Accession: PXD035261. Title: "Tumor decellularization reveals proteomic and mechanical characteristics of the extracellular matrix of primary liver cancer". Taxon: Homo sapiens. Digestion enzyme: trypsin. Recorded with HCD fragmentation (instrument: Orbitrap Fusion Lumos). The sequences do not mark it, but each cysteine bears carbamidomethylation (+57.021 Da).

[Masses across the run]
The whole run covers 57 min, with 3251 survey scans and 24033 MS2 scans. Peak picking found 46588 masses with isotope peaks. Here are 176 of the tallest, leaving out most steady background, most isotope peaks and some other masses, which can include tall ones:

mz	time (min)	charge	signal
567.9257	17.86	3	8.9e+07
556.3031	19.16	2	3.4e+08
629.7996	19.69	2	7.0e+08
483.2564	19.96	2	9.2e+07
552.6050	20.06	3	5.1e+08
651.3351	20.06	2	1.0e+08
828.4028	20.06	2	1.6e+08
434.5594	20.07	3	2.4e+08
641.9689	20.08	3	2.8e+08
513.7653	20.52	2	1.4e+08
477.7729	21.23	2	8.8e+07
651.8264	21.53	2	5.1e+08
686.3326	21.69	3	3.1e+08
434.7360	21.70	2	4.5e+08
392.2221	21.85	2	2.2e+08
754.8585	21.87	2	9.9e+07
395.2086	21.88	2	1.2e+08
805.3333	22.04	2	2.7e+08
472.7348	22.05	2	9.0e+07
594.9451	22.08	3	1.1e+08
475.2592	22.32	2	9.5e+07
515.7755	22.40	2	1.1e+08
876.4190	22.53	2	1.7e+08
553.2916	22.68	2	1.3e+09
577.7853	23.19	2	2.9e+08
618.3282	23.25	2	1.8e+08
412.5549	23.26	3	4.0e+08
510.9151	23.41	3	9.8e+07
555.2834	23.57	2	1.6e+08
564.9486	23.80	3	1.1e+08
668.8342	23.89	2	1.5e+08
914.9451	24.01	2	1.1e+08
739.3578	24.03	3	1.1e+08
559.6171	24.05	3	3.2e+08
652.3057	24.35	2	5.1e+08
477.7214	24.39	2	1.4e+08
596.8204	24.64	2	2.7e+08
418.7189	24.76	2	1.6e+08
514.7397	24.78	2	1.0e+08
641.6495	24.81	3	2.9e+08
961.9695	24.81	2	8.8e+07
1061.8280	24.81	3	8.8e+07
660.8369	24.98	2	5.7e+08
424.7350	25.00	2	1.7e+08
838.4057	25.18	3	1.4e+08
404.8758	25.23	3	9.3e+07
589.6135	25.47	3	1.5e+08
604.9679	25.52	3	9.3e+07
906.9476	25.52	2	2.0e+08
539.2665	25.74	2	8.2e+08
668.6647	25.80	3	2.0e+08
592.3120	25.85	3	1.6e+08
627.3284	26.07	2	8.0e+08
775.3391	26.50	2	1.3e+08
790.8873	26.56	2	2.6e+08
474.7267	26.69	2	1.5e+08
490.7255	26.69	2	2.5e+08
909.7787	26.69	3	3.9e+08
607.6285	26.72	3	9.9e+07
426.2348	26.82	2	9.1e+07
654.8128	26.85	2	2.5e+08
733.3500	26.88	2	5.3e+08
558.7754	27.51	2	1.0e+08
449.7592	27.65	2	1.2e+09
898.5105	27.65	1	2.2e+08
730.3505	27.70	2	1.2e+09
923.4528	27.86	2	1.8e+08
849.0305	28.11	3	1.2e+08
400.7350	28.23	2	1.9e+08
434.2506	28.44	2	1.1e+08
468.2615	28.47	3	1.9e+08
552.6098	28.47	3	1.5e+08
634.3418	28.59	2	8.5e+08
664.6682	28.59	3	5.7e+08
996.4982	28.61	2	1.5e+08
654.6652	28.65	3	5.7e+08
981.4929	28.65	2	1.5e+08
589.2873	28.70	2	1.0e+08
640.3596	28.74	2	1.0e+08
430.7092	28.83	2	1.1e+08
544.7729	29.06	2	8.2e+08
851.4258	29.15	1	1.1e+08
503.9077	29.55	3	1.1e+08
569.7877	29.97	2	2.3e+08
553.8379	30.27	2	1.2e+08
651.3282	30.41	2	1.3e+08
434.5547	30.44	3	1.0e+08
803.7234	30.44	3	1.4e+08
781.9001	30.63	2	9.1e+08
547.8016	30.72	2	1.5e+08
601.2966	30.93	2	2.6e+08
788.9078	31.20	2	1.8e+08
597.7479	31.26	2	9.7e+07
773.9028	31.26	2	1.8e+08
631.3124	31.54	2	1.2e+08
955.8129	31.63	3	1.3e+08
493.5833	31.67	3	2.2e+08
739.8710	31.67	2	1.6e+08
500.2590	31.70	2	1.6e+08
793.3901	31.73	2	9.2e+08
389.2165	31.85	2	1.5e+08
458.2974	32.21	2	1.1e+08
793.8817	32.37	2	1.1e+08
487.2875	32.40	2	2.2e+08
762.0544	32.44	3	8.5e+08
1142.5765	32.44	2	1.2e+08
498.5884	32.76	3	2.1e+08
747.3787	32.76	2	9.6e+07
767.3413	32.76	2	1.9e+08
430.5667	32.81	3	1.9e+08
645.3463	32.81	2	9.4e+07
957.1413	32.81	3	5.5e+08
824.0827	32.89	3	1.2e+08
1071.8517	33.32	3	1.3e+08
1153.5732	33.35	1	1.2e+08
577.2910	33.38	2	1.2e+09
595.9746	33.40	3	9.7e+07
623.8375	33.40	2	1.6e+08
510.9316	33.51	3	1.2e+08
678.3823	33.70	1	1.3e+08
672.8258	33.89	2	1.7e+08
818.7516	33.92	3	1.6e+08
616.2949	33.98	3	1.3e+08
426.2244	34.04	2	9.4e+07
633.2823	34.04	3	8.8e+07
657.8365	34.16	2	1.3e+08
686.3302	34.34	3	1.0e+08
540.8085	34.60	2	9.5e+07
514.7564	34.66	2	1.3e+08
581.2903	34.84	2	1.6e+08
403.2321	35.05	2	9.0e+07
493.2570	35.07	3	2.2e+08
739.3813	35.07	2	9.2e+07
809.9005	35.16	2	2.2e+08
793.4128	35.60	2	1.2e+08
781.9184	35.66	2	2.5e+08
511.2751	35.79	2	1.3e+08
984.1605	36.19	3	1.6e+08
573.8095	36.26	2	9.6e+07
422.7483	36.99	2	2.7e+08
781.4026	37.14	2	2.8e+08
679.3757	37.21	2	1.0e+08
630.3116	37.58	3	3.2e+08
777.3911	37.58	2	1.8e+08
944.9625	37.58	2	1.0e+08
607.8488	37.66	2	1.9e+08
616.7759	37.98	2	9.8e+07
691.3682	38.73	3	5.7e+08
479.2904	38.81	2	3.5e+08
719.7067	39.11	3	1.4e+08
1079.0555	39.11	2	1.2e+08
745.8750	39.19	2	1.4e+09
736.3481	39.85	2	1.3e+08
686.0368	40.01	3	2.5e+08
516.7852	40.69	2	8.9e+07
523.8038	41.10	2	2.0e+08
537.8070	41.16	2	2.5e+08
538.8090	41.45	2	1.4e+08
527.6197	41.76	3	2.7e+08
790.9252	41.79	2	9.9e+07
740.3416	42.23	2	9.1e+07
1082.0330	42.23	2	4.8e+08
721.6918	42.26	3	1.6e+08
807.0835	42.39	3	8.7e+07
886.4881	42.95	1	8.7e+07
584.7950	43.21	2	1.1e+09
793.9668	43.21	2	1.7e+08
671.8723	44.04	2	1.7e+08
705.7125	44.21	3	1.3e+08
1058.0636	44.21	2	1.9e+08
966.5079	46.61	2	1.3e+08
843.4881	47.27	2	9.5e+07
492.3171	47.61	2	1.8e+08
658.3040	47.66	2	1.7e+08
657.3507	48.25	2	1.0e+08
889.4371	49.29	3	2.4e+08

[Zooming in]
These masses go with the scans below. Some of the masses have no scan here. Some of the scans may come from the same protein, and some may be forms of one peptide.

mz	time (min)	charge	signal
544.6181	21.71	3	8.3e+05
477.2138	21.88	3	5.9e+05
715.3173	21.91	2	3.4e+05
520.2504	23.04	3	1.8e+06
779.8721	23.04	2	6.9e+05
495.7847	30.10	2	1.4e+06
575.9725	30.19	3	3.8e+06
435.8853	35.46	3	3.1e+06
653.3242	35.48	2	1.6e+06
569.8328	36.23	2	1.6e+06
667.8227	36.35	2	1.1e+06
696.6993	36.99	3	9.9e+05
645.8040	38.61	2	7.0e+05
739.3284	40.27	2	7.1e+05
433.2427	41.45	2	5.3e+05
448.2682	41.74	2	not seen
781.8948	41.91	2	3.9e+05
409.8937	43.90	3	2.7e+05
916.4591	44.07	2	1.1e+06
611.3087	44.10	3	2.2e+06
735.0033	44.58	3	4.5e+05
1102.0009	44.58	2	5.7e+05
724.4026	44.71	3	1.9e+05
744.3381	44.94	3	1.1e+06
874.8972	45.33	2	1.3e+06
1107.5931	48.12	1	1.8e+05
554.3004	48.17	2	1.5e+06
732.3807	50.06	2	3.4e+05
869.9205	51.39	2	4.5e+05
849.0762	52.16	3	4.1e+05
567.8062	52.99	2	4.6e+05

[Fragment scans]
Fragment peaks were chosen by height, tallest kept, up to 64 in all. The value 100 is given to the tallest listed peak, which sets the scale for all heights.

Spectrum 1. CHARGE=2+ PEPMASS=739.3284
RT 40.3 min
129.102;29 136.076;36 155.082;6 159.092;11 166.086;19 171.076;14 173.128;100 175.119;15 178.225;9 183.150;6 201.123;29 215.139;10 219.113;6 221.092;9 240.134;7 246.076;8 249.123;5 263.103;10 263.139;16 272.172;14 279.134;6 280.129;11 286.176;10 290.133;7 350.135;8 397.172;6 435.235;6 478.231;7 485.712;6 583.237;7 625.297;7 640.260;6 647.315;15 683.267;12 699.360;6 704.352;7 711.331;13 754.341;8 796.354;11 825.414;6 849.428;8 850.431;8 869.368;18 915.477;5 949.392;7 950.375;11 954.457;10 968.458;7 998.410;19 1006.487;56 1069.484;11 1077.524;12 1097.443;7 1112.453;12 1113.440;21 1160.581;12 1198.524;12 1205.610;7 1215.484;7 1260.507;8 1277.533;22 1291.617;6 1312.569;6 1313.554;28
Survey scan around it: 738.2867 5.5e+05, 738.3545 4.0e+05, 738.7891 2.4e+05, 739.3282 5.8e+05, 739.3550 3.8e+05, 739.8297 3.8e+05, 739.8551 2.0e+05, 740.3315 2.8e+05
Marked peaks: {"136.076": "Y immonium", "166.086": "y1", "173.128": "a2", "201.123": "b2", "263.103": "y2-NH3", "280.129": "y2", "350.135": "internal YGE", "478.231": "internal YGEK", "825.414": "b7", "954.457": "b8", "1069.484": "b9", "1097.443": "y9-NH3", "1198.524": "b10", "1260.507": "y10-NH3", "1277.533": "y10", "1312.569": "b11"}
Top candidate: SIYGEKFEDENF 99%
From: Peptidyl-prolyl cis-trans isomerase A (PPIA, P62937) (or a close relative)

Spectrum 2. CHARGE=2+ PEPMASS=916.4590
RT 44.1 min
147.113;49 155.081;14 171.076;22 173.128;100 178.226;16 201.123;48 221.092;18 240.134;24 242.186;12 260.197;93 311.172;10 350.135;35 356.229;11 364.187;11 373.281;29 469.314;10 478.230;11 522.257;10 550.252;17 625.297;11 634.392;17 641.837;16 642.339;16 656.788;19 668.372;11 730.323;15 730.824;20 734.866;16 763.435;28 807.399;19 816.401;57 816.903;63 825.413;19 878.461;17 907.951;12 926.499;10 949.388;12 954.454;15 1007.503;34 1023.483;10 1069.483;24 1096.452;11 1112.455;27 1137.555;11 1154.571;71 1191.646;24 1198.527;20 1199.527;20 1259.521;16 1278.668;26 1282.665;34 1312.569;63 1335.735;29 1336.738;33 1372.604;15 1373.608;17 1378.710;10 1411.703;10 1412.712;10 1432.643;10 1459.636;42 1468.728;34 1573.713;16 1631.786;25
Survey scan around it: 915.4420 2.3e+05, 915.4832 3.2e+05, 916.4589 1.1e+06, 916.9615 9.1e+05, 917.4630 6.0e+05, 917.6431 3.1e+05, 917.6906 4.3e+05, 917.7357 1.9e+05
Compared with scan 1, the neutral mass is about 354.26 Da heavier. Recurring here: scan 1's b2, b7, b8, b9, b10 and b11. Shifted by that mass: scan 1's y2 to 634.392 (y5 here), y10 to 1631.786 (y13 here).
Marked peaks: {"147.113": "y1", "173.128": "a2", "201.123": "b2", "221.092": "internal YG", "242.186": "y2-H2O", "260.197": "y2", "350.135": "internal YGE", "364.187": "b3", "373.281": "y3", "478.230": "internal YGEK", "522.257": "a5", "550.252": "b5", "634.392": "y5", "641.837": "y10(2+)", "642.339": "y10(2+)+i", "656.788": "b11(2+)", "730.323": "b12(2+)", "730.824": "b12(2+)+i", "734.866": "y12(2+)", "763.435": "y6", "807.399": "b7-H2O", "816.401": "y13(2+)", "816.903": "y13(2+)+i", "825.413": "b7", "878.461": "y7", "907.951": "parent-NH3(2+)", "954.454": "b8", "1007.503": "y8", "1069.483": "b9", "1137.555": "y9-NH3", "1154.571": "y9", "1198.527": "b10", "1199.527": "b10+i", "1282.665": "y10", "1312.569": "b11", "1411.703": "y11", "1412.712": "y11+i", "1459.636": "b12", "1468.728": "y12", "1631.786": "y13"}
Top candidate: SIYGEKFEDENFILK 99%
From: Peptidyl-prolyl cis-trans isomerase A (PPIA, P62937)

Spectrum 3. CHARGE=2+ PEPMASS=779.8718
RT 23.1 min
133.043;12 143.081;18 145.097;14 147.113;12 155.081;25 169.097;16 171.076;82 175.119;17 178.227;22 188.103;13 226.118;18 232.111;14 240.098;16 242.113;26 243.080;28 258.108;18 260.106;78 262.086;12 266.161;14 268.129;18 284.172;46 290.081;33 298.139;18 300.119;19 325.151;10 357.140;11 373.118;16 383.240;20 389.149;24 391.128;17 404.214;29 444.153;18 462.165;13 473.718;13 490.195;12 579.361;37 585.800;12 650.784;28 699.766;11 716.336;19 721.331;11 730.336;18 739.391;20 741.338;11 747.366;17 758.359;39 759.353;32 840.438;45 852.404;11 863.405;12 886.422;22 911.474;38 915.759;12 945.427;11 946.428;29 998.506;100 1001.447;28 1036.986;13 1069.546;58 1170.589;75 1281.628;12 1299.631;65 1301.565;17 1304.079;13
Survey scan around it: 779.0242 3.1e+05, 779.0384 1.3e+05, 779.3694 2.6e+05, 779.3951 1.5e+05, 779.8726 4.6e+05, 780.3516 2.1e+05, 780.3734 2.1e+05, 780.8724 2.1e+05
Marked peaks: {"133.043": "C(cam) immonium", "147.113": "y1", "232.111": "a2", "260.106": "b2", "262.086": "internal TC", "266.161": "y2-H2O", "284.172": "y2", "290.081": "internal CE", "373.118": "internal CET-H2O", "383.240": "y3", "389.149": "b3", "391.128": "internal CET", "462.165": "internal CETA", "490.195": "b4", "579.361": "y5", "585.800": "y11(2+)", "721.331": "y13-H2O(2+)", "730.336": "y13(2+)", "739.391": "y6", "840.438": "y7", "911.474": "y8", "998.506": "y9", "1069.546": "y10", "1170.589": "y11", "1281.628": "y12-H2O", "1299.631": "y12"}
Top candidate: VCETASATCPVVHK 99%
From: Collagen alpha-1(XIV) chain (COL14A1, Q05707)

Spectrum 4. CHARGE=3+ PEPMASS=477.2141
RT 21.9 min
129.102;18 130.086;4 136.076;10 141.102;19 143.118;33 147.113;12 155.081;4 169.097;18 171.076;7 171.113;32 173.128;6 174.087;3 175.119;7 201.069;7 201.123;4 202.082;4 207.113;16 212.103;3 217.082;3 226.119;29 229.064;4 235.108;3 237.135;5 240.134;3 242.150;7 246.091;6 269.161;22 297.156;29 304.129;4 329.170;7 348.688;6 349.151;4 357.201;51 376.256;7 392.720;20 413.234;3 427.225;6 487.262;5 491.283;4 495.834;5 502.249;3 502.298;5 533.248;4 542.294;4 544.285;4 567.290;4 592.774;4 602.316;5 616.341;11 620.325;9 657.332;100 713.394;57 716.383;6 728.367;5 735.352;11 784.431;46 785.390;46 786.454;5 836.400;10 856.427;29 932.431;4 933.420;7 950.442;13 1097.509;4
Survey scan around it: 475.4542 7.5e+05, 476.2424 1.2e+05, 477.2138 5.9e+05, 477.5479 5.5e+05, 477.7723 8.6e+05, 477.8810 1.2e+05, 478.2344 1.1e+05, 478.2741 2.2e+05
Marked peaks: {"129.102": "y1-H2O", "130.086": "y1-NH3", "147.113": "y1", "229.064": "b2-NH3", "246.091": "b2", "376.256": "y3", "491.283": "y4", "592.774": "y10(2+)", "602.316": "y5-H2O", "620.325": "y5", "735.352": "y6", "836.400": "y7", "932.431": "y8-H2O", "933.420": "y8-NH3", "950.442": "y8", "1097.509": "y9"}
Top candidate: MNSFNTDEDTKK 90%
From: UTP--glucose-1-phosphate uridylyltransferase (UGP2, Q16851)

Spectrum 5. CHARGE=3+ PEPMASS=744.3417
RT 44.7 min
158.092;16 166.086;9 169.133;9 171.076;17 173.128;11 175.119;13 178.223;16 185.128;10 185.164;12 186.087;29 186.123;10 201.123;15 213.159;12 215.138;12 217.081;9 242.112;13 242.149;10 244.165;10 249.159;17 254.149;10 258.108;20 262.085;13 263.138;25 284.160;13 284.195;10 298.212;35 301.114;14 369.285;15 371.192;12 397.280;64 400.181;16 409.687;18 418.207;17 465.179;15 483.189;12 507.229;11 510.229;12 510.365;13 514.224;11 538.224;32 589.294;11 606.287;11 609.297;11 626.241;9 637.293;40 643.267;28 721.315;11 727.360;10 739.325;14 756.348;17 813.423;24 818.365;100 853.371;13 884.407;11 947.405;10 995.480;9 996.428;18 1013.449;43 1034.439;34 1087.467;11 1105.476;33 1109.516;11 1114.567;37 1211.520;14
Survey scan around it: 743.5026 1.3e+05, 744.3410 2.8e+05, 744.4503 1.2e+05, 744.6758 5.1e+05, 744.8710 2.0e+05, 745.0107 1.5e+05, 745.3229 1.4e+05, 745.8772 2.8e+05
Marked peaks: {"158.092": "a2", "185.128": "internal IA", "186.087": "b2", "217.081": "internal SE", "242.149": "internal LQ", "258.108": "internal QE", "263.138": "y2-H2O", "301.114": "b3", "371.192": "internal ELQ", "400.181": "b4", "409.687": "y7(2+)", "418.207": "y3", "514.224": "b5", "538.224": "internal PDSTH", "606.287": "y5", "626.241": "b6-NH3", "637.293": "internal PDSTHV", "643.267": "b6", "721.315": "y6", "739.325": "b7-NH3", "756.348": "b7", "818.365": "y7", "884.407": "b8", "947.405": "y8", "996.428": "b9-NH3", "1013.449": "b9", "1034.439": "y9", "1087.467": "y10-H2O", "1105.476": "y10", "1109.516": "b10-NH3"}
Top candidate: NADVNELQEIASEPDSTHVY 99%
From: Collagen alpha-1(XIV) chain (COL14A1, Q05707)

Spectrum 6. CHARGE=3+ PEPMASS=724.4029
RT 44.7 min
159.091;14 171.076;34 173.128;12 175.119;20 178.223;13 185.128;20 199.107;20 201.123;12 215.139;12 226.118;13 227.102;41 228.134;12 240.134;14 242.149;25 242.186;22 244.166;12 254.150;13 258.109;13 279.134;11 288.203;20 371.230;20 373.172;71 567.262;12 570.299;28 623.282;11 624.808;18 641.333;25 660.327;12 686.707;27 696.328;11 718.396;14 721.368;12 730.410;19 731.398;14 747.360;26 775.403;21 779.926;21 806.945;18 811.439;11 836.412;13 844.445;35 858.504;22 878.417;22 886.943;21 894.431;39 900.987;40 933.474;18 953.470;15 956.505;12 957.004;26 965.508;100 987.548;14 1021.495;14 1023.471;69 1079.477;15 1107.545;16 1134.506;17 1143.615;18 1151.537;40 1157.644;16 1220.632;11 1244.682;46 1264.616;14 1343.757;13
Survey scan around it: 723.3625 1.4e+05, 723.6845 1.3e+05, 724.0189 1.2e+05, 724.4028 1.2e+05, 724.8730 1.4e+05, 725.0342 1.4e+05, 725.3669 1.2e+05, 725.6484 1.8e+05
Marked peaks: {"175.119": "y1", "242.186": "b2", "288.203": "y2", "371.230": "b3", "686.707": "y18(3+)", "718.396": "parent-H2O(3+)", "730.410": "y6", "779.926": "y14(2+)", "844.445": "y15(2+)", "858.504": "y7", "900.987": "y16(2+)", "956.505": "y17-H2O(2+)", "957.004": "y17-NH3(2+)", "965.508": "y17(2+)", "987.548": "y8", "1157.644": "y10", "1244.682": "y11", "1343.757": "y12"}
Top candidate: LKELESQVSGLEKEAIELR 99%
From: Ribosome-binding protein 1 (RRBP1, Q9P2E9)

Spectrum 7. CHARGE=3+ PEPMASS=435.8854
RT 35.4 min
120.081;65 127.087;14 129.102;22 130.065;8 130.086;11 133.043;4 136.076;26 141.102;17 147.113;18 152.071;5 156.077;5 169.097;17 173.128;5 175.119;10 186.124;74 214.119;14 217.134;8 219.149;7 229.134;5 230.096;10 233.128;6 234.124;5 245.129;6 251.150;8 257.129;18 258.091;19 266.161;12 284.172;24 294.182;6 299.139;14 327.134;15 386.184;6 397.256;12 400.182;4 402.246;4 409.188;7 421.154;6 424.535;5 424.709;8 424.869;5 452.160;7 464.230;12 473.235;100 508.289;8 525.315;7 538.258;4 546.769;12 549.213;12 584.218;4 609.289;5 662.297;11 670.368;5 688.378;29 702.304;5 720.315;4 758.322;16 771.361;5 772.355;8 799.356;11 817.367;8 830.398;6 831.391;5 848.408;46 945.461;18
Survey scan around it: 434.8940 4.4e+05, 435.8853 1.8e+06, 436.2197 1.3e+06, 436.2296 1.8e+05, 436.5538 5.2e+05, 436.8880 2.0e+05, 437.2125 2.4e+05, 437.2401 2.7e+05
Marked peaks: {"120.081": "F immonium", "129.102": "y1-H2O", "130.086": "y1-NH3", "133.043": "C(cam) immonium", "136.076": "Y immonium", "147.113": "y1", "186.124": "a2", "214.119": "b2", "217.134": "internal FP-CO", "230.096": "internal PC-CO", "245.129": "internal FP", "251.150": "internal LH", "258.091": "internal PC", "266.161": "y2-H2O", "284.172": "y2", "397.256": "y3", "421.154": "internal PCY", "424.709": "y6(2+)", "452.160": "internal CYQ", "473.235": "y7(2+)", "508.289": "y4-NH3", "525.315": "y4", "538.258": "y8-NH3(2+)", "546.769": "y8(2+)", "549.213": "internal PCYQ", "662.297": "internal PCYQL", "688.378": "y5", "799.356": "internal PCYQLH", "848.408": "y6", "945.461": "y7"}
Top candidate: NVFPCYQLHK 99%
From: Collagen alpha-1(XIV) chain (COL14A1, Q05707)

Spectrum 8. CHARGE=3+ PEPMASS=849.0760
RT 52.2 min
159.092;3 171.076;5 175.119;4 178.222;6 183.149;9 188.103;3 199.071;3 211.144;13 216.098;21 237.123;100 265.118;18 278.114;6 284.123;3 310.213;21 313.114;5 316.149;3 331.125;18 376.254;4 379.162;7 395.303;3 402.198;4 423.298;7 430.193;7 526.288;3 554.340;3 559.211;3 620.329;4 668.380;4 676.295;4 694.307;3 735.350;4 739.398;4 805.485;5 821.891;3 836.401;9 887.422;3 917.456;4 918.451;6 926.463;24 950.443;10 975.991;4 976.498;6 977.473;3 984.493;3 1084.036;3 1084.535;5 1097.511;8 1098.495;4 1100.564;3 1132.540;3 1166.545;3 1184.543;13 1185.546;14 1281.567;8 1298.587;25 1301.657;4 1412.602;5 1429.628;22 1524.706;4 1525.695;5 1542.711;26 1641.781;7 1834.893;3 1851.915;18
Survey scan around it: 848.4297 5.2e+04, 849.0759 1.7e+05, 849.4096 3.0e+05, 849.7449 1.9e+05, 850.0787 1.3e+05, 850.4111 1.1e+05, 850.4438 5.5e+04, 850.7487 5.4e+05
Against scan 4, the neutral mass is about 1115.59 Da heavier. The peaks in common include scan 4's y3, y5, y6, y7, y8 and y9.
Marked peaks: {"183.149": "internal PL-CO", "188.103": "internal NT-CO", "211.144": "internal PL", "216.098": "internal NT", "237.123": "a2", "265.118": "b2", "278.114": "internal YN", "310.213": "internal VPL", "313.114": "internal NTD-H2O", "316.149": "internal TDV", "331.125": "internal NTD", "376.254": "y3", "379.162": "b3", "423.298": "internal PLVL", "430.193": "internal NTDV", "554.340": "internal PLVLM", "620.329": "y5", "668.380": "internal PLVLMN", "676.295": "b6-H2O", "694.307": "b6", "735.350": "y6", "836.401": "y7", "887.422": "b8-NH3", "917.456": "y16-H2O(2+)", "926.463": "y16(2+)", "950.443": "y8", "975.991": "y17(2+)", "976.498": "y17(2+)+i", "1084.036": "y19(2+)", "1084.535": "y19(2+)+i", "1097.511": "y9", "1132.540": "y20-NH3(2+)", "1184.543": "y10", "1185.546": "y10+i", "1281.567": "y11-NH3", "1298.587": "y11", "1412.602": "y12-NH3", "1429.628": "y12", "1524.706": "y13-H2O", "1525.695": "y13-NH3", "1542.711": "y13", "1641.781": "y14", "1834.893": "y16-NH3", "1851.915": "y16"}
Top candidate: TYNTDVPLVLMNSFNTDEDTKK 99%
From: UTP--glucose-1-phosphate uridylyltransferase (UGP2, Q16851)

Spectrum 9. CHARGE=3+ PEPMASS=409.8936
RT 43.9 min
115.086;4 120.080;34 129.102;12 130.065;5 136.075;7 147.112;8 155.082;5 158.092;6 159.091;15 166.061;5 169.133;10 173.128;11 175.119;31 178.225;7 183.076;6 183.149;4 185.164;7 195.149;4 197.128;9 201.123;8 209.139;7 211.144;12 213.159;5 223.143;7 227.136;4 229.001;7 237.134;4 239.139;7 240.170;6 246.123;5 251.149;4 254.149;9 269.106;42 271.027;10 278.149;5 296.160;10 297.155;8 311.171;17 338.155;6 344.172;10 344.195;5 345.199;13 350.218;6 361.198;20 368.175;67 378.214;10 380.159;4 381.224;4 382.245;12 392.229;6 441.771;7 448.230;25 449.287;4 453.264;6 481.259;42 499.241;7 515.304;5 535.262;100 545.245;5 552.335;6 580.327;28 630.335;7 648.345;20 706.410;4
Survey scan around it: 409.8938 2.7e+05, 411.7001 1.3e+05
Marked peaks: {"158.092": "y1-NH3", "159.091": "W immonium", "173.128": "internal LS-CO", "175.119": "y1", "185.164": "internal VL-CO", "201.123": "internal LS", "209.139": "internal HV-CO", "213.159": "internal VL", "237.134": "internal HV", "269.106": "b2", "344.172": "y2-NH3", "350.218": "internal HVL", "361.198": "y2", "368.175": "b3", "448.230": "y3", "449.287": "internal HVLV", "453.264": "a4", "481.259": "b4", "535.262": "y4", "552.335": "a5", "580.327": "b5", "630.335": "y5-H2O", "648.345": "y5"}
Top candidate: MHVLVLSSWR 99%
From: Carbohydrate sulfotransferase 4 (CHST4, Q8NCG5)

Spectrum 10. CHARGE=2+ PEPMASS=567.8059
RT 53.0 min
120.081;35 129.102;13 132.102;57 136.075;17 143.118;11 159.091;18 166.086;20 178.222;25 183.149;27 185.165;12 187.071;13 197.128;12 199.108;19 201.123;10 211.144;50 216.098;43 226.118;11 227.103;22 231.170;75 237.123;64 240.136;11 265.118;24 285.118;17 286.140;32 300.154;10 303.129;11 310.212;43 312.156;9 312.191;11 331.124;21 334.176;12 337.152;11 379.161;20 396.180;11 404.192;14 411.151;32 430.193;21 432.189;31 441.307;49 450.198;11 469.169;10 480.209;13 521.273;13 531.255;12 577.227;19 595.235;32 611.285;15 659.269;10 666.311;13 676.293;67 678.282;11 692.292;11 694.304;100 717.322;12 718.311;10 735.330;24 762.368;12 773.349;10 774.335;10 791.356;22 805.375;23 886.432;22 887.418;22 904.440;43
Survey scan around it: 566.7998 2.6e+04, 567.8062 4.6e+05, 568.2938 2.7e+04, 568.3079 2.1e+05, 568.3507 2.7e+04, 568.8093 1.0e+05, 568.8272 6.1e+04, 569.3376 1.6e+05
Against scan 8, the neutral mass is about 1410.61 Da lighter. Shared peaks include that scan's b2, b3 and b6. Shifted by that mass: that scan's y13 to 132.102 (y1 here), y14 to 231.170 (y2 here), y16 to 441.307 (y4 here).
Marked peaks: {"132.102": "y1", "136.075": "Y immonium", "183.149": "internal PL-CO", "197.128": "internal VP", "211.144": "internal PL", "216.098": "internal NT", "231.170": "y2", "237.123": "a2", "265.118": "b2", "310.212": "internal VPL", "312.156": "internal DVP", "331.124": "internal NTD", "379.161": "b3", "430.193": "internal NTDV", "441.307": "y4", "480.209": "b4", "577.227": "b5-H2O", "595.235": "b5", "666.311": "a6", "676.293": "b6-H2O", "694.304": "b6", "773.349": "b7-H2O", "774.335": "b7-NH3", "791.356": "b7", "886.432": "b8-H2O", "887.418": "b8-NH3", "904.440": "b8"}
Top candidate: TYNTDVPLVL 99%
From: UTP--glucose-1-phosphate uridylyltransferase (UGP2, Q16851)

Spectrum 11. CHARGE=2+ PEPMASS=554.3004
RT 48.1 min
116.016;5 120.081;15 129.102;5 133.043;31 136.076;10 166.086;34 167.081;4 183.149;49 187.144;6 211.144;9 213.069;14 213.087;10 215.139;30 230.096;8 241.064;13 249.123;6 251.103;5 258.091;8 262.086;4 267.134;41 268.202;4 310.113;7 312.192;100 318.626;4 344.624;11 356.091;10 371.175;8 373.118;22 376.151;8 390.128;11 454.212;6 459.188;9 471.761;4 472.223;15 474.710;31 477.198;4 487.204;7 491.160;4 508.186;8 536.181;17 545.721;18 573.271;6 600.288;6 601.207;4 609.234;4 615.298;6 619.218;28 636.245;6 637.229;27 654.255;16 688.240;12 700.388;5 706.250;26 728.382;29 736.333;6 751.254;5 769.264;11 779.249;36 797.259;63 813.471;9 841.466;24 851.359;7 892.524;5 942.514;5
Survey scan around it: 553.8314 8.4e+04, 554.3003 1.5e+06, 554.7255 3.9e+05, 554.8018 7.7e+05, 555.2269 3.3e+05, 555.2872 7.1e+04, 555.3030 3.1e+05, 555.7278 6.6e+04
Marked peaks: {"120.081": "F immonium", "166.086": "y1", "249.123": "y2-H2O", "267.134": "y2", "471.761": "b8(2+)", "615.298": "b5", "700.388": "a6", "728.382": "b6", "813.471": "a7", "841.466": "b7", "942.514": "b8"}
Top candidate: KIEDELITF 95%
From: Collagen alpha-1(XIV) chain (COL14A1, Q05707)

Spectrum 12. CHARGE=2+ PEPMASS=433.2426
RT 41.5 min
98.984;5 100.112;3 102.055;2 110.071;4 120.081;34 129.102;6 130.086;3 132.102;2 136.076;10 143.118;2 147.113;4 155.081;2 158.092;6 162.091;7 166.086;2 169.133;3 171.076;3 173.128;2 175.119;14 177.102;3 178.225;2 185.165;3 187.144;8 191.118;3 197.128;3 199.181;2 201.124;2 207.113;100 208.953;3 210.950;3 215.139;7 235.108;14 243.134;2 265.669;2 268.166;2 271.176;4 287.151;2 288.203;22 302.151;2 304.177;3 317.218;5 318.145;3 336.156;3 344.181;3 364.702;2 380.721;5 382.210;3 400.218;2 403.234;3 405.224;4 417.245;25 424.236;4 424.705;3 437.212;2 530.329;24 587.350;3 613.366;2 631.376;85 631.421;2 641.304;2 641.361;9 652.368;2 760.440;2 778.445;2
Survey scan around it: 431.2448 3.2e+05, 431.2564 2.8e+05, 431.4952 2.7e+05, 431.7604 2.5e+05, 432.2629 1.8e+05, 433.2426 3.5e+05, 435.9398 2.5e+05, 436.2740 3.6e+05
Marked peaks: {"102.055": "E immonium", "120.081": "F immonium", "158.092": "y1-NH3", "175.119": "y1", "187.144": "internal TI-CO", "197.128": "internal TI-H2O", "207.113": "a2", "215.139": "internal TI", "235.108": "b2", "243.134": "internal IE", "265.669": "y4(2+)", "271.176": "y2-NH3", "288.203": "y2", "318.145": "b3-H2O", "336.156": "b3", "344.181": "internal TIE", "380.721": "y6-H2O(2+)", "400.218": "y3-NH3", "417.245": "y3", "424.236": "parent-H2O(2+)", "530.329": "y4", "613.366": "y5-H2O", "631.376": "y5", "760.440": "y6-H2O", "778.445": "y6"}
Top candidate: SFTIELR 99%
From: Carboxypeptidase B2 (CPB2, Q96IY4)

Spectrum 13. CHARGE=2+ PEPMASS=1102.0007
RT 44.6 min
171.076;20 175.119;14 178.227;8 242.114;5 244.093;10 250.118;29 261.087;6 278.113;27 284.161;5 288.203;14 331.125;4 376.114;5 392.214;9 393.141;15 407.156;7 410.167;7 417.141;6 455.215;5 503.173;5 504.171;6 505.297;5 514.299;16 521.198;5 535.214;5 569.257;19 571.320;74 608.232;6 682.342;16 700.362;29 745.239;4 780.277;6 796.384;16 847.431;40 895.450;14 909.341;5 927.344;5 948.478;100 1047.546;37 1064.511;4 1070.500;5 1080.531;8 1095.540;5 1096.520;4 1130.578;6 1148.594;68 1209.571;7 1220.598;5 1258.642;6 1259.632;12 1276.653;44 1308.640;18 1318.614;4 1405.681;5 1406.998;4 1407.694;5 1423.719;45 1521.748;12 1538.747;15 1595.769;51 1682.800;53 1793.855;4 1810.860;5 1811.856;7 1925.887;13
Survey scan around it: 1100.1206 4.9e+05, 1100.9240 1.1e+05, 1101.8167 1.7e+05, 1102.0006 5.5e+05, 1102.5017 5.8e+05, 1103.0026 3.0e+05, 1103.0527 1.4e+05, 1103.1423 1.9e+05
Marked peaks: {"175.119": "y1", "244.093": "internal DQ", "250.118": "a2", "261.087": "b2-NH3", "278.113": "b2", "288.203": "y2", "331.125": "internal DQS", "376.114": "b3-NH3", "393.141": "b3", "407.156": "internal YDQ", "504.171": "b4-NH3", "514.299": "y4", "521.198": "b4", "571.320": "y5", "608.232": "b5", "700.362": "y6", "780.277": "b7", "847.431": "y7", "909.341": "b8-H2O", "927.344": "b8", "948.478": "y8", "1047.546": "y9", "1130.578": "y10-H2O", "1148.594": "y10", "1258.642": "y11-H2O", "1259.632": "y11-NH3", "1276.653": "y11", "1423.719": "y12", "1538.747": "y13", "1595.769": "y14", "1682.800": "y15", "1810.860": "y16", "1811.856": "y16+i", "1925.887": "y17"}
Top candidate: NYDQSGDFQTVTFEGPEIR 99%
From: Collagen alpha-1(XIV) chain (COL14A1, Q05707)

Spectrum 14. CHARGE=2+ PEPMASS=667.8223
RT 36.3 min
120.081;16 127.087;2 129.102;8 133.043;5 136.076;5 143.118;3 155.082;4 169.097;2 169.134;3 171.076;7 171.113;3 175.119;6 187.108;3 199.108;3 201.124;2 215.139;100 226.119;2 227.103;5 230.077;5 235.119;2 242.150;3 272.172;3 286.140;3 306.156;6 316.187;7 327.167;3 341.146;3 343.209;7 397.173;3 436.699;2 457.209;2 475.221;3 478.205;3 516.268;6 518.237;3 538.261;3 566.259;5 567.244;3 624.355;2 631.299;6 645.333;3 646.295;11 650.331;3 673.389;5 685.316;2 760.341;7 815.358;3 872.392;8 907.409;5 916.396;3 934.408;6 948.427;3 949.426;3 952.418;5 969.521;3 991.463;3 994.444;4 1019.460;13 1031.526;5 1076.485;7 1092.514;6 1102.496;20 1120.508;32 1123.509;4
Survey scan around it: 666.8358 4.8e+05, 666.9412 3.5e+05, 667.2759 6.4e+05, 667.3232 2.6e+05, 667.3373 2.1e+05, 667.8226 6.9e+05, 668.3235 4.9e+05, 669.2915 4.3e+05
Marked peaks: {"120.081": "F immonium", "169.097": "b2", "171.113": "internal TP-CO", "199.108": "internal TP", "215.139": "y2", "226.119": "internal QP", "227.103": "internal PE", "235.119": "internal PH", "306.156": "b3", "316.187": "y3", "341.146": "internal PDQ", "436.699": "b8(2+)", "475.221": "internal PEFT", "478.205": "internal HPDQ", "518.237": "b5", "567.244": "internal PDQPE", "646.295": "b6", "872.392": "b8", "991.463": "a9", "1019.460": "b9", "1092.514": "a10", "1102.496": "b10-H2O", "1120.508": "b10"}
Top candidate: APHPDQPEFTPV 99%
From: Collagen alpha-1(XIV) chain (COL14A1, Q05707)

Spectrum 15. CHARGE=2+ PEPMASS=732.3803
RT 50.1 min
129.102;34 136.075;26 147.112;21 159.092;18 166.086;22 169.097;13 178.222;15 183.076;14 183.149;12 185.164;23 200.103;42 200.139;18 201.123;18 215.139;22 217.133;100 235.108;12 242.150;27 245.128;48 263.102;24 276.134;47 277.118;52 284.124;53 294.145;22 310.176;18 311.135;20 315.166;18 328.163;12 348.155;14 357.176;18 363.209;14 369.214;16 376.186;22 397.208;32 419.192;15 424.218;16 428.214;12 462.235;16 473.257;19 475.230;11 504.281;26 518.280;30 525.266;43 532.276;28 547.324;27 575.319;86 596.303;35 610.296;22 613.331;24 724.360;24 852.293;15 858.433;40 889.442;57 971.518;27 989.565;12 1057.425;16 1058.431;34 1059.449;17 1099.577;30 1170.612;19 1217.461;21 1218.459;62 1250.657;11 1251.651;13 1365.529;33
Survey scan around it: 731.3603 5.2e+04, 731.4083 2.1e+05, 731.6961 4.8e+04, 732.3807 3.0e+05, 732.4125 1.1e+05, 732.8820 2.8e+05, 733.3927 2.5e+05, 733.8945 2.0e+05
Marked peaks: {"166.086": "y1", "200.139": "b2", "276.134": "y2-H2O", "277.118": "y2-NH3", "284.124": "internal PAD", "294.145": "y2", "315.166": "b3", "328.163": "internal QAQ", "348.155": "y3-NH3", "357.176": "internal DIQ", "376.186": "internal DFL", "397.208": "internal LPAD", "428.214": "internal ADIQ", "462.235": "b4", "475.230": "y4-H2O", "504.281": "internal KDFL", "525.266": "internal PADIQ", "547.324": "a5", "575.319": "b5", "596.303": "internal PADIQA", "858.433": "b8", "889.442": "y8", "971.518": "b9", "1099.577": "b10", "1170.612": "b11"}
Top candidate: AKDFLPADIQAQF 99%
From: Sorting nexin-8 (SNX8, Q9Y5X2)

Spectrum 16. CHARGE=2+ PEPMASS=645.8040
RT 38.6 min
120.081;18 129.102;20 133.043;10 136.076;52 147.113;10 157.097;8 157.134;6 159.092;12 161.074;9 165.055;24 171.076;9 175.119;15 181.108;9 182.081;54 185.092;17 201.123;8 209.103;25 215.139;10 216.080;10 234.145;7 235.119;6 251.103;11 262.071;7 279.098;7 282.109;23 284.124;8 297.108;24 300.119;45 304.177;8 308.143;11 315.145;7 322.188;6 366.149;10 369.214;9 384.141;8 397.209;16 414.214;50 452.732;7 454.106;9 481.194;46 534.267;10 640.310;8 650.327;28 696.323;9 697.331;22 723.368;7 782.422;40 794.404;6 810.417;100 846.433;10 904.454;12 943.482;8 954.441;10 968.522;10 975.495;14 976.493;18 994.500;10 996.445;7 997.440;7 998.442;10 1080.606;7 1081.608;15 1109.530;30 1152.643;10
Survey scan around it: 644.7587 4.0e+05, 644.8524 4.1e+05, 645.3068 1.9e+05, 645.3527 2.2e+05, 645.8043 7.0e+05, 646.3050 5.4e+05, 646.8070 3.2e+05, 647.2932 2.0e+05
Marked peaks: {"136.076": "Y immonium", "157.097": "internal PS-CO", "182.081": "y1", "185.092": "internal PS", "235.119": "internal HP", "279.098": "y2-H2O", "282.109": "internal PSD-H2O", "284.124": "internal PEG", "297.108": "y2", "300.119": "internal PSD", "384.141": "y3", "397.209": "internal PEGL", "414.214": "b3", "481.194": "y4", "640.310": "b5", "697.331": "b6", "782.422": "a7", "810.417": "b7", "976.493": "b9-H2O", "994.500": "b9", "996.445": "y9-H2O", "997.440": "y9-H2O+i", "1109.530": "b10"}
Top candidate: YLHPEGLPSDY 99%
From: Collagen alpha-1(XIV) chain (COL14A1, Q05707)

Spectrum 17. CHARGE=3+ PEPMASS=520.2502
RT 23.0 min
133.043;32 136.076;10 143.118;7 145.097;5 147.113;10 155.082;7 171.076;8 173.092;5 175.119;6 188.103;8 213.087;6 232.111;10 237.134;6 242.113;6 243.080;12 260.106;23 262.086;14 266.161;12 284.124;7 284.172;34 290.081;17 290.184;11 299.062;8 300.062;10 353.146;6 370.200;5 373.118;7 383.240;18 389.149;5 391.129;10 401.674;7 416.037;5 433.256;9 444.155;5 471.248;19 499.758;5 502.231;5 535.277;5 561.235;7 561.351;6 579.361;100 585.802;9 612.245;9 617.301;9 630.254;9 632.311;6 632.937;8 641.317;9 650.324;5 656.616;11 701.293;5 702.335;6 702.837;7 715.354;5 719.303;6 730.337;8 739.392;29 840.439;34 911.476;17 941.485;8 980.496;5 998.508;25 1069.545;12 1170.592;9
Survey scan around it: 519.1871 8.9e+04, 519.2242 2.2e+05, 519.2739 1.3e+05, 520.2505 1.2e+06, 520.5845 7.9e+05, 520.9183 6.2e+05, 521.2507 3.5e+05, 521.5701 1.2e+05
Same neutral mass as scan 3, in a different charge state and at about the same time. The peaks in common include that scan's y6, y7, y8, y9, y10, y11, y11(2+) and y13(2+).
Marked peaks: {"133.043": "C(cam) immonium", "145.097": "internal TA-CO", "147.113": "y1", "155.082": "internal TA-H2O", "173.092": "internal TA", "232.111": "a2", "237.134": "internal VH", "260.106": "b2", "262.086": "internal TC", "266.161": "y2-H2O", "284.172": "y2", "290.081": "internal CE", "290.184": "y5(2+)", "370.200": "y6(2+)", "373.118": "internal CET-H2O", "383.240": "y3", "389.149": "b3", "391.129": "internal CET", "433.256": "internal PVVH", "499.758": "y9(2+)", "535.277": "y10(2+)", "561.235": "b5", "579.361": "y5", "585.802": "y11(2+)", "630.254": "b6-H2O", "641.317": "y12-H2O(2+)", "650.324": "y12(2+)", "701.293": "b7-H2O", "719.303": "b7", "730.337": "y13(2+)", "739.392": "y6", "840.439": "y7", "911.476": "y8", "980.496": "y9-H2O", "998.508": "y9", "1069.545": "y10", "1170.592": "y11"}
Top candidate: VCETASATCPVVHK 99%
From: Collagen alpha-1(XIV) chain (COL14A1, Q05707)

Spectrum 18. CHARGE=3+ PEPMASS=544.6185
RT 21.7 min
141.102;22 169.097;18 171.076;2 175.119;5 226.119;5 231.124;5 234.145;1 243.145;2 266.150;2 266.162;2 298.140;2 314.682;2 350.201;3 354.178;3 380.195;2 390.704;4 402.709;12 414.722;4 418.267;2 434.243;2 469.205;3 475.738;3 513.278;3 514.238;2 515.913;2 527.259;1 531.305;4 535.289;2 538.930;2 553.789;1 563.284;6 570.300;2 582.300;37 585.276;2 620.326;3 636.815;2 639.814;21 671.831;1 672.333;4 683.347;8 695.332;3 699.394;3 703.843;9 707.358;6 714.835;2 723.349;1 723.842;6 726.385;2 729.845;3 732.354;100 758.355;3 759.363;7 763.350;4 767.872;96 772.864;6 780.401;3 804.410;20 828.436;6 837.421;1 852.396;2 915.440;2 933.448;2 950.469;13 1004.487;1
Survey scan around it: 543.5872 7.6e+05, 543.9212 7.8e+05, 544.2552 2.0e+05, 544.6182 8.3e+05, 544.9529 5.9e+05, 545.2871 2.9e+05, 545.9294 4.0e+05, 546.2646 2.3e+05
Marked peaks: {"234.145": "y2", "266.162": "b2", "314.682": "b6(2+)", "350.201": "b7(2+)", "402.709": "y8(2+)", "414.722": "b8(2+)", "418.267": "y4", "531.305": "b5", "620.326": "y6", "699.394": "b7", "707.358": "y7", "804.410": "y8", "828.436": "b8", "915.440": "y9-H2O", "933.448": "y9", "1004.487": "y10"}
Top candidate: KHPPAPAEPSSDLASK 90%
From: Ribosome-binding protein 1 (RRBP1, Q9P2E9)

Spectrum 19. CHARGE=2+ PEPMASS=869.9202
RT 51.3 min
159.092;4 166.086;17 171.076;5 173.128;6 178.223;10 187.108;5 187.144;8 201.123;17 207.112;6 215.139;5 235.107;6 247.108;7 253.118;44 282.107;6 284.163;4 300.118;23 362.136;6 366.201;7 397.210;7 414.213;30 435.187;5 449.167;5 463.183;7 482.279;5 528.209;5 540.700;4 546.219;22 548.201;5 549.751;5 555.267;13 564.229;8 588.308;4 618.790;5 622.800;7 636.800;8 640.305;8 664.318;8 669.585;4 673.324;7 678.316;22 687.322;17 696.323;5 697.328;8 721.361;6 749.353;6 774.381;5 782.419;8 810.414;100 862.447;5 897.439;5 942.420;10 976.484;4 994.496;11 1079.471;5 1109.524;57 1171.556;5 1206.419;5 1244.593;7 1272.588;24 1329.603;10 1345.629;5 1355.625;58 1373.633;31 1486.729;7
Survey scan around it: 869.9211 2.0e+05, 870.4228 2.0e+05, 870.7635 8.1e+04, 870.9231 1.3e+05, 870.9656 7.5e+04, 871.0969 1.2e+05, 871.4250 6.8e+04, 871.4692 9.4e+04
Compared with scan 16, this peptide measures about 448.23 Da heavier. The peaks in common include that scan's b3, b5, b6, b7, b9 and b10.
Marked peaks: {"166.086": "y1", "173.128": "internal IS-CO", "187.144": "internal TI-CO", "201.123": "internal IS", "215.139": "internal TI", "235.107": "y2-H2O", "253.118": "y2", "282.107": "internal PSD-H2O", "300.118": "internal PSD", "366.201": "y3", "397.210": "internal PEGL", "414.213": "b3", "463.183": "internal PSDY", "555.267": "b10(2+)", "564.229": "internal PSDYT", "636.800": "b11(2+)", "640.305": "b5", "678.316": "b12-H2O(2+)", "687.322": "b12(2+)", "697.328": "b6", "782.419": "a7", "810.414": "b7", "976.484": "b9-H2O", "994.496": "b9", "1109.524": "b10", "1244.593": "a11", "1272.588": "b11", "1355.625": "b12-H2O", "1373.633": "b12", "1486.729": "b13"}
Top candidate: YLHPEGLPSDYTISF 99%
From: Collagen alpha-1(XIV) chain (COL14A1, Q05707)

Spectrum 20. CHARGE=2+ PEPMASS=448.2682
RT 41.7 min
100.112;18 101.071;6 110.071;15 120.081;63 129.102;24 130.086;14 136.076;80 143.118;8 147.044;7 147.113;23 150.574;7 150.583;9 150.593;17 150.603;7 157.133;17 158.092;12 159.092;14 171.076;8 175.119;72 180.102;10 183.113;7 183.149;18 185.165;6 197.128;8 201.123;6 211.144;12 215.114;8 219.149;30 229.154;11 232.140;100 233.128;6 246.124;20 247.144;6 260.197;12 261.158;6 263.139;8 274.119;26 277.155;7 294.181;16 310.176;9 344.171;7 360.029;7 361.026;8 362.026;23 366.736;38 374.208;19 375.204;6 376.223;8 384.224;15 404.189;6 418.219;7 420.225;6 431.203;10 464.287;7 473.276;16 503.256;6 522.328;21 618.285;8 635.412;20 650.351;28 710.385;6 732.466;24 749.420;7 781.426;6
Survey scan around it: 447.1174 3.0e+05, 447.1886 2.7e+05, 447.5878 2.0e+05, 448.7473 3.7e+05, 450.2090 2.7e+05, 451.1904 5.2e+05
Marked peaks: {"129.102": "y1-H2O", "130.086": "y1-NH3", "136.076": "Y immonium", "147.113": "y1", "233.128": "a2", "260.197": "y2", "366.736": "y6(2+)", "374.208": "b3", "376.223": "internal LYV", "473.276": "internal PLYV", "522.328": "y4", "635.412": "y5", "732.466": "y6", "749.420": "b6"}
Top candidate: YPLYVLK 98%
From: Carboxypeptidase B2 (CPB2, Q96IY4)

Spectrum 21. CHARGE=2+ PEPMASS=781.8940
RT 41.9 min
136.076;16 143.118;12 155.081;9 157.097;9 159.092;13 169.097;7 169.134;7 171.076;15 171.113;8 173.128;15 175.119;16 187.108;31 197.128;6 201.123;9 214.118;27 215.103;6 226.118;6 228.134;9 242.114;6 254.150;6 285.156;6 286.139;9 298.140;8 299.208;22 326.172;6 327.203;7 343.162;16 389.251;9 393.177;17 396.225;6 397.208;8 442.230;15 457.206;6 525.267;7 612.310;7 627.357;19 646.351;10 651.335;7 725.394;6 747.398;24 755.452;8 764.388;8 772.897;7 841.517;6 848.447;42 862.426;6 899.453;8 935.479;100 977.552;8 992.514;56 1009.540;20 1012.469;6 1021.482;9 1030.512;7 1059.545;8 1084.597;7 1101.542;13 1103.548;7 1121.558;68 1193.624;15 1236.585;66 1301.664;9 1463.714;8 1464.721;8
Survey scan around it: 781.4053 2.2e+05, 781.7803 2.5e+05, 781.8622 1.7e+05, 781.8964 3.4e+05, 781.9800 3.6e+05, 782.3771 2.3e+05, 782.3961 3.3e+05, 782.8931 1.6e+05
Marked peaks: {"143.118": "internal GL-CO", "157.097": "b2", "159.092": "W immonium", "171.113": "internal GL", "175.119": "y1", "214.118": "b3", "228.134": "internal GGL", "286.139": "internal GLD", "299.208": "a4", "327.203": "b4", "343.162": "internal GGLD", "389.251": "y3", "442.230": "b5", "646.351": "y5", "747.398": "y6", "848.447": "y7", "935.479": "y8", "1103.548": "y9-H2O", "1121.558": "y9", "1236.585": "y10", "1463.714": "y13", "1464.721": "y13+i"}
Top candidate: VGGLDWSTTQETLR 99%
From: DAZ-associated protein 1 (DAZAP1, Q96EP5)

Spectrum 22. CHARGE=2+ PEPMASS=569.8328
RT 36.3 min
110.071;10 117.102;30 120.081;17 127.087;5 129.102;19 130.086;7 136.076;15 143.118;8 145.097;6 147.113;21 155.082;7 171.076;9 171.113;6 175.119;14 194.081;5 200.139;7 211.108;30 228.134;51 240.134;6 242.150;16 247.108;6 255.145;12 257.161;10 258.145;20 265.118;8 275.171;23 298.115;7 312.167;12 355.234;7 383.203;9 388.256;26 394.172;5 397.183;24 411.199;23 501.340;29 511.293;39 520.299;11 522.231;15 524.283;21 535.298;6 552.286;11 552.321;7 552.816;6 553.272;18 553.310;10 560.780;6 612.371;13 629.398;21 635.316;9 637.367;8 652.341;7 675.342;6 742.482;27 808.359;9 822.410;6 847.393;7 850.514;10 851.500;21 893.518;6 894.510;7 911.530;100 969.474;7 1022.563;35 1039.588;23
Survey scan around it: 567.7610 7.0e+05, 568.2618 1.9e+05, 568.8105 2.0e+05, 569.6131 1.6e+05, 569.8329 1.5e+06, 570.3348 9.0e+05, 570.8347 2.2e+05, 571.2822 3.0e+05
Marked peaks: {"129.102": "y1-H2O", "130.086": "y1-NH3", "147.113": "y1", "388.256": "y3", "501.340": "y4", "612.371": "y5-NH3", "629.398": "y5"}
Top candidate: LPQNGQLQLK 45% / LPQNGQLLQK 45%
Two adjacent residues could be the other way round.
From: FRAS1-related extracellular matrix protein 1 (FREM1, Q5H8C1), if the peptide is right

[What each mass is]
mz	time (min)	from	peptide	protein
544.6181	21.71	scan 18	KHPPAPAEPSSDLASK	RRBP1
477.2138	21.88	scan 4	MNSFNTDEDTKK	UGP2
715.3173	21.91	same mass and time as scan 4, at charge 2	MNSFNTDEDTKK	UGP2
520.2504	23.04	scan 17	VCETASATCPVVHK	COL14A1
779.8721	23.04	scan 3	VCETASATCPVVHK	COL14A1
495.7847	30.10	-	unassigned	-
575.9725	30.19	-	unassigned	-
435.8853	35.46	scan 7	NVFPCYQLHK	COL14A1
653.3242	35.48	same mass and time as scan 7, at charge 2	NVFPCYQLHK	COL14A1
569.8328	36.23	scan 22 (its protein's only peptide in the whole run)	LPQNGQLQLK (only a guess)	FREM1, if the peptide is right (rests on one peptide)
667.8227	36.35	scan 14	APHPDQPEFTPV	COL14A1
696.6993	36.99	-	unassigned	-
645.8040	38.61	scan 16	YLHPEGLPSDY	COL14A1
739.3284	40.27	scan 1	SIYGEKFEDENF	PPIA (or a close relative)
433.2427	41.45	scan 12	SFTIELR	CPB2
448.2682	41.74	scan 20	YPLYVLK	CPB2
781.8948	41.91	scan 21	VGGLDWSTTQETLR	DAZAP1
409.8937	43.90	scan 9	MHVLVLSSWR	CHST4
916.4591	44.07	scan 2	SIYGEKFEDENFILK	PPIA
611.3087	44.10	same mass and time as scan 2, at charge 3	SIYGEKFEDENFILK	PPIA
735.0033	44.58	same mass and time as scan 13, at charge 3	NYDQSGDFQTVTFEGPEIR	COL14A1
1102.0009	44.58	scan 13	NYDQSGDFQTVTFEGPEIR	COL14A1
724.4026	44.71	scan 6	LKELESQVSGLEKEAIELR	RRBP1
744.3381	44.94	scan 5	NADVNELQEIASEPDSTHVY	COL14A1
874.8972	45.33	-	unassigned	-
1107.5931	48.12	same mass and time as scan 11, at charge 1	KIEDELITF	COL14A1
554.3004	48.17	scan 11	KIEDELITF	COL14A1
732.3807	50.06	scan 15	AKDFLPADIQAQF	SNX8
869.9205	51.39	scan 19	YLHPEGLPSDYTISF	COL14A1
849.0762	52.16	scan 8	TYNTDVPLVLMNSFNTDEDTKK	UGP2
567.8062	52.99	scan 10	TYNTDVPLVL	UGP2

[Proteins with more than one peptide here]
- Scans 1 and 2: 2 peptides of Peptidyl-prolyl cis-trans isomerase A (PPIA, P62937). These scans cover residues 77-91 of its 165 residues. 1 of the peptides could also come from a close relative.
- Scans 3, 5, 7, 11, 13, 14, 16, 17 and 19: 8 peptides of Collagen alpha-1(XIV) chain (COL14A1, Q05707). These scans cover residues 296-315, 1200-1222, 1257-1266, 1276-1290, 1332-1350 and 1771-1782 of its 1796 residues.
- Scans 4, 8 and 10: 3 peptides of UTP--glucose-1-phosphate uridylyltransferase (UGP2, Q16851). These scans cover residues 152-173 of its 508 residues.
- Scans 6 and 18: 2 peptides of Ribosome-binding protein 1 (RRBP1, Q9P2E9). These scans cover residues 989-1007 and 1098-1113 of its 1410 residues.
- Scans 12 and 20: 2 peptides of Carboxypeptidase B2 (CPB2, Q96IY4). These scans cover residues 156-162 and 381-387 of its 423 residues.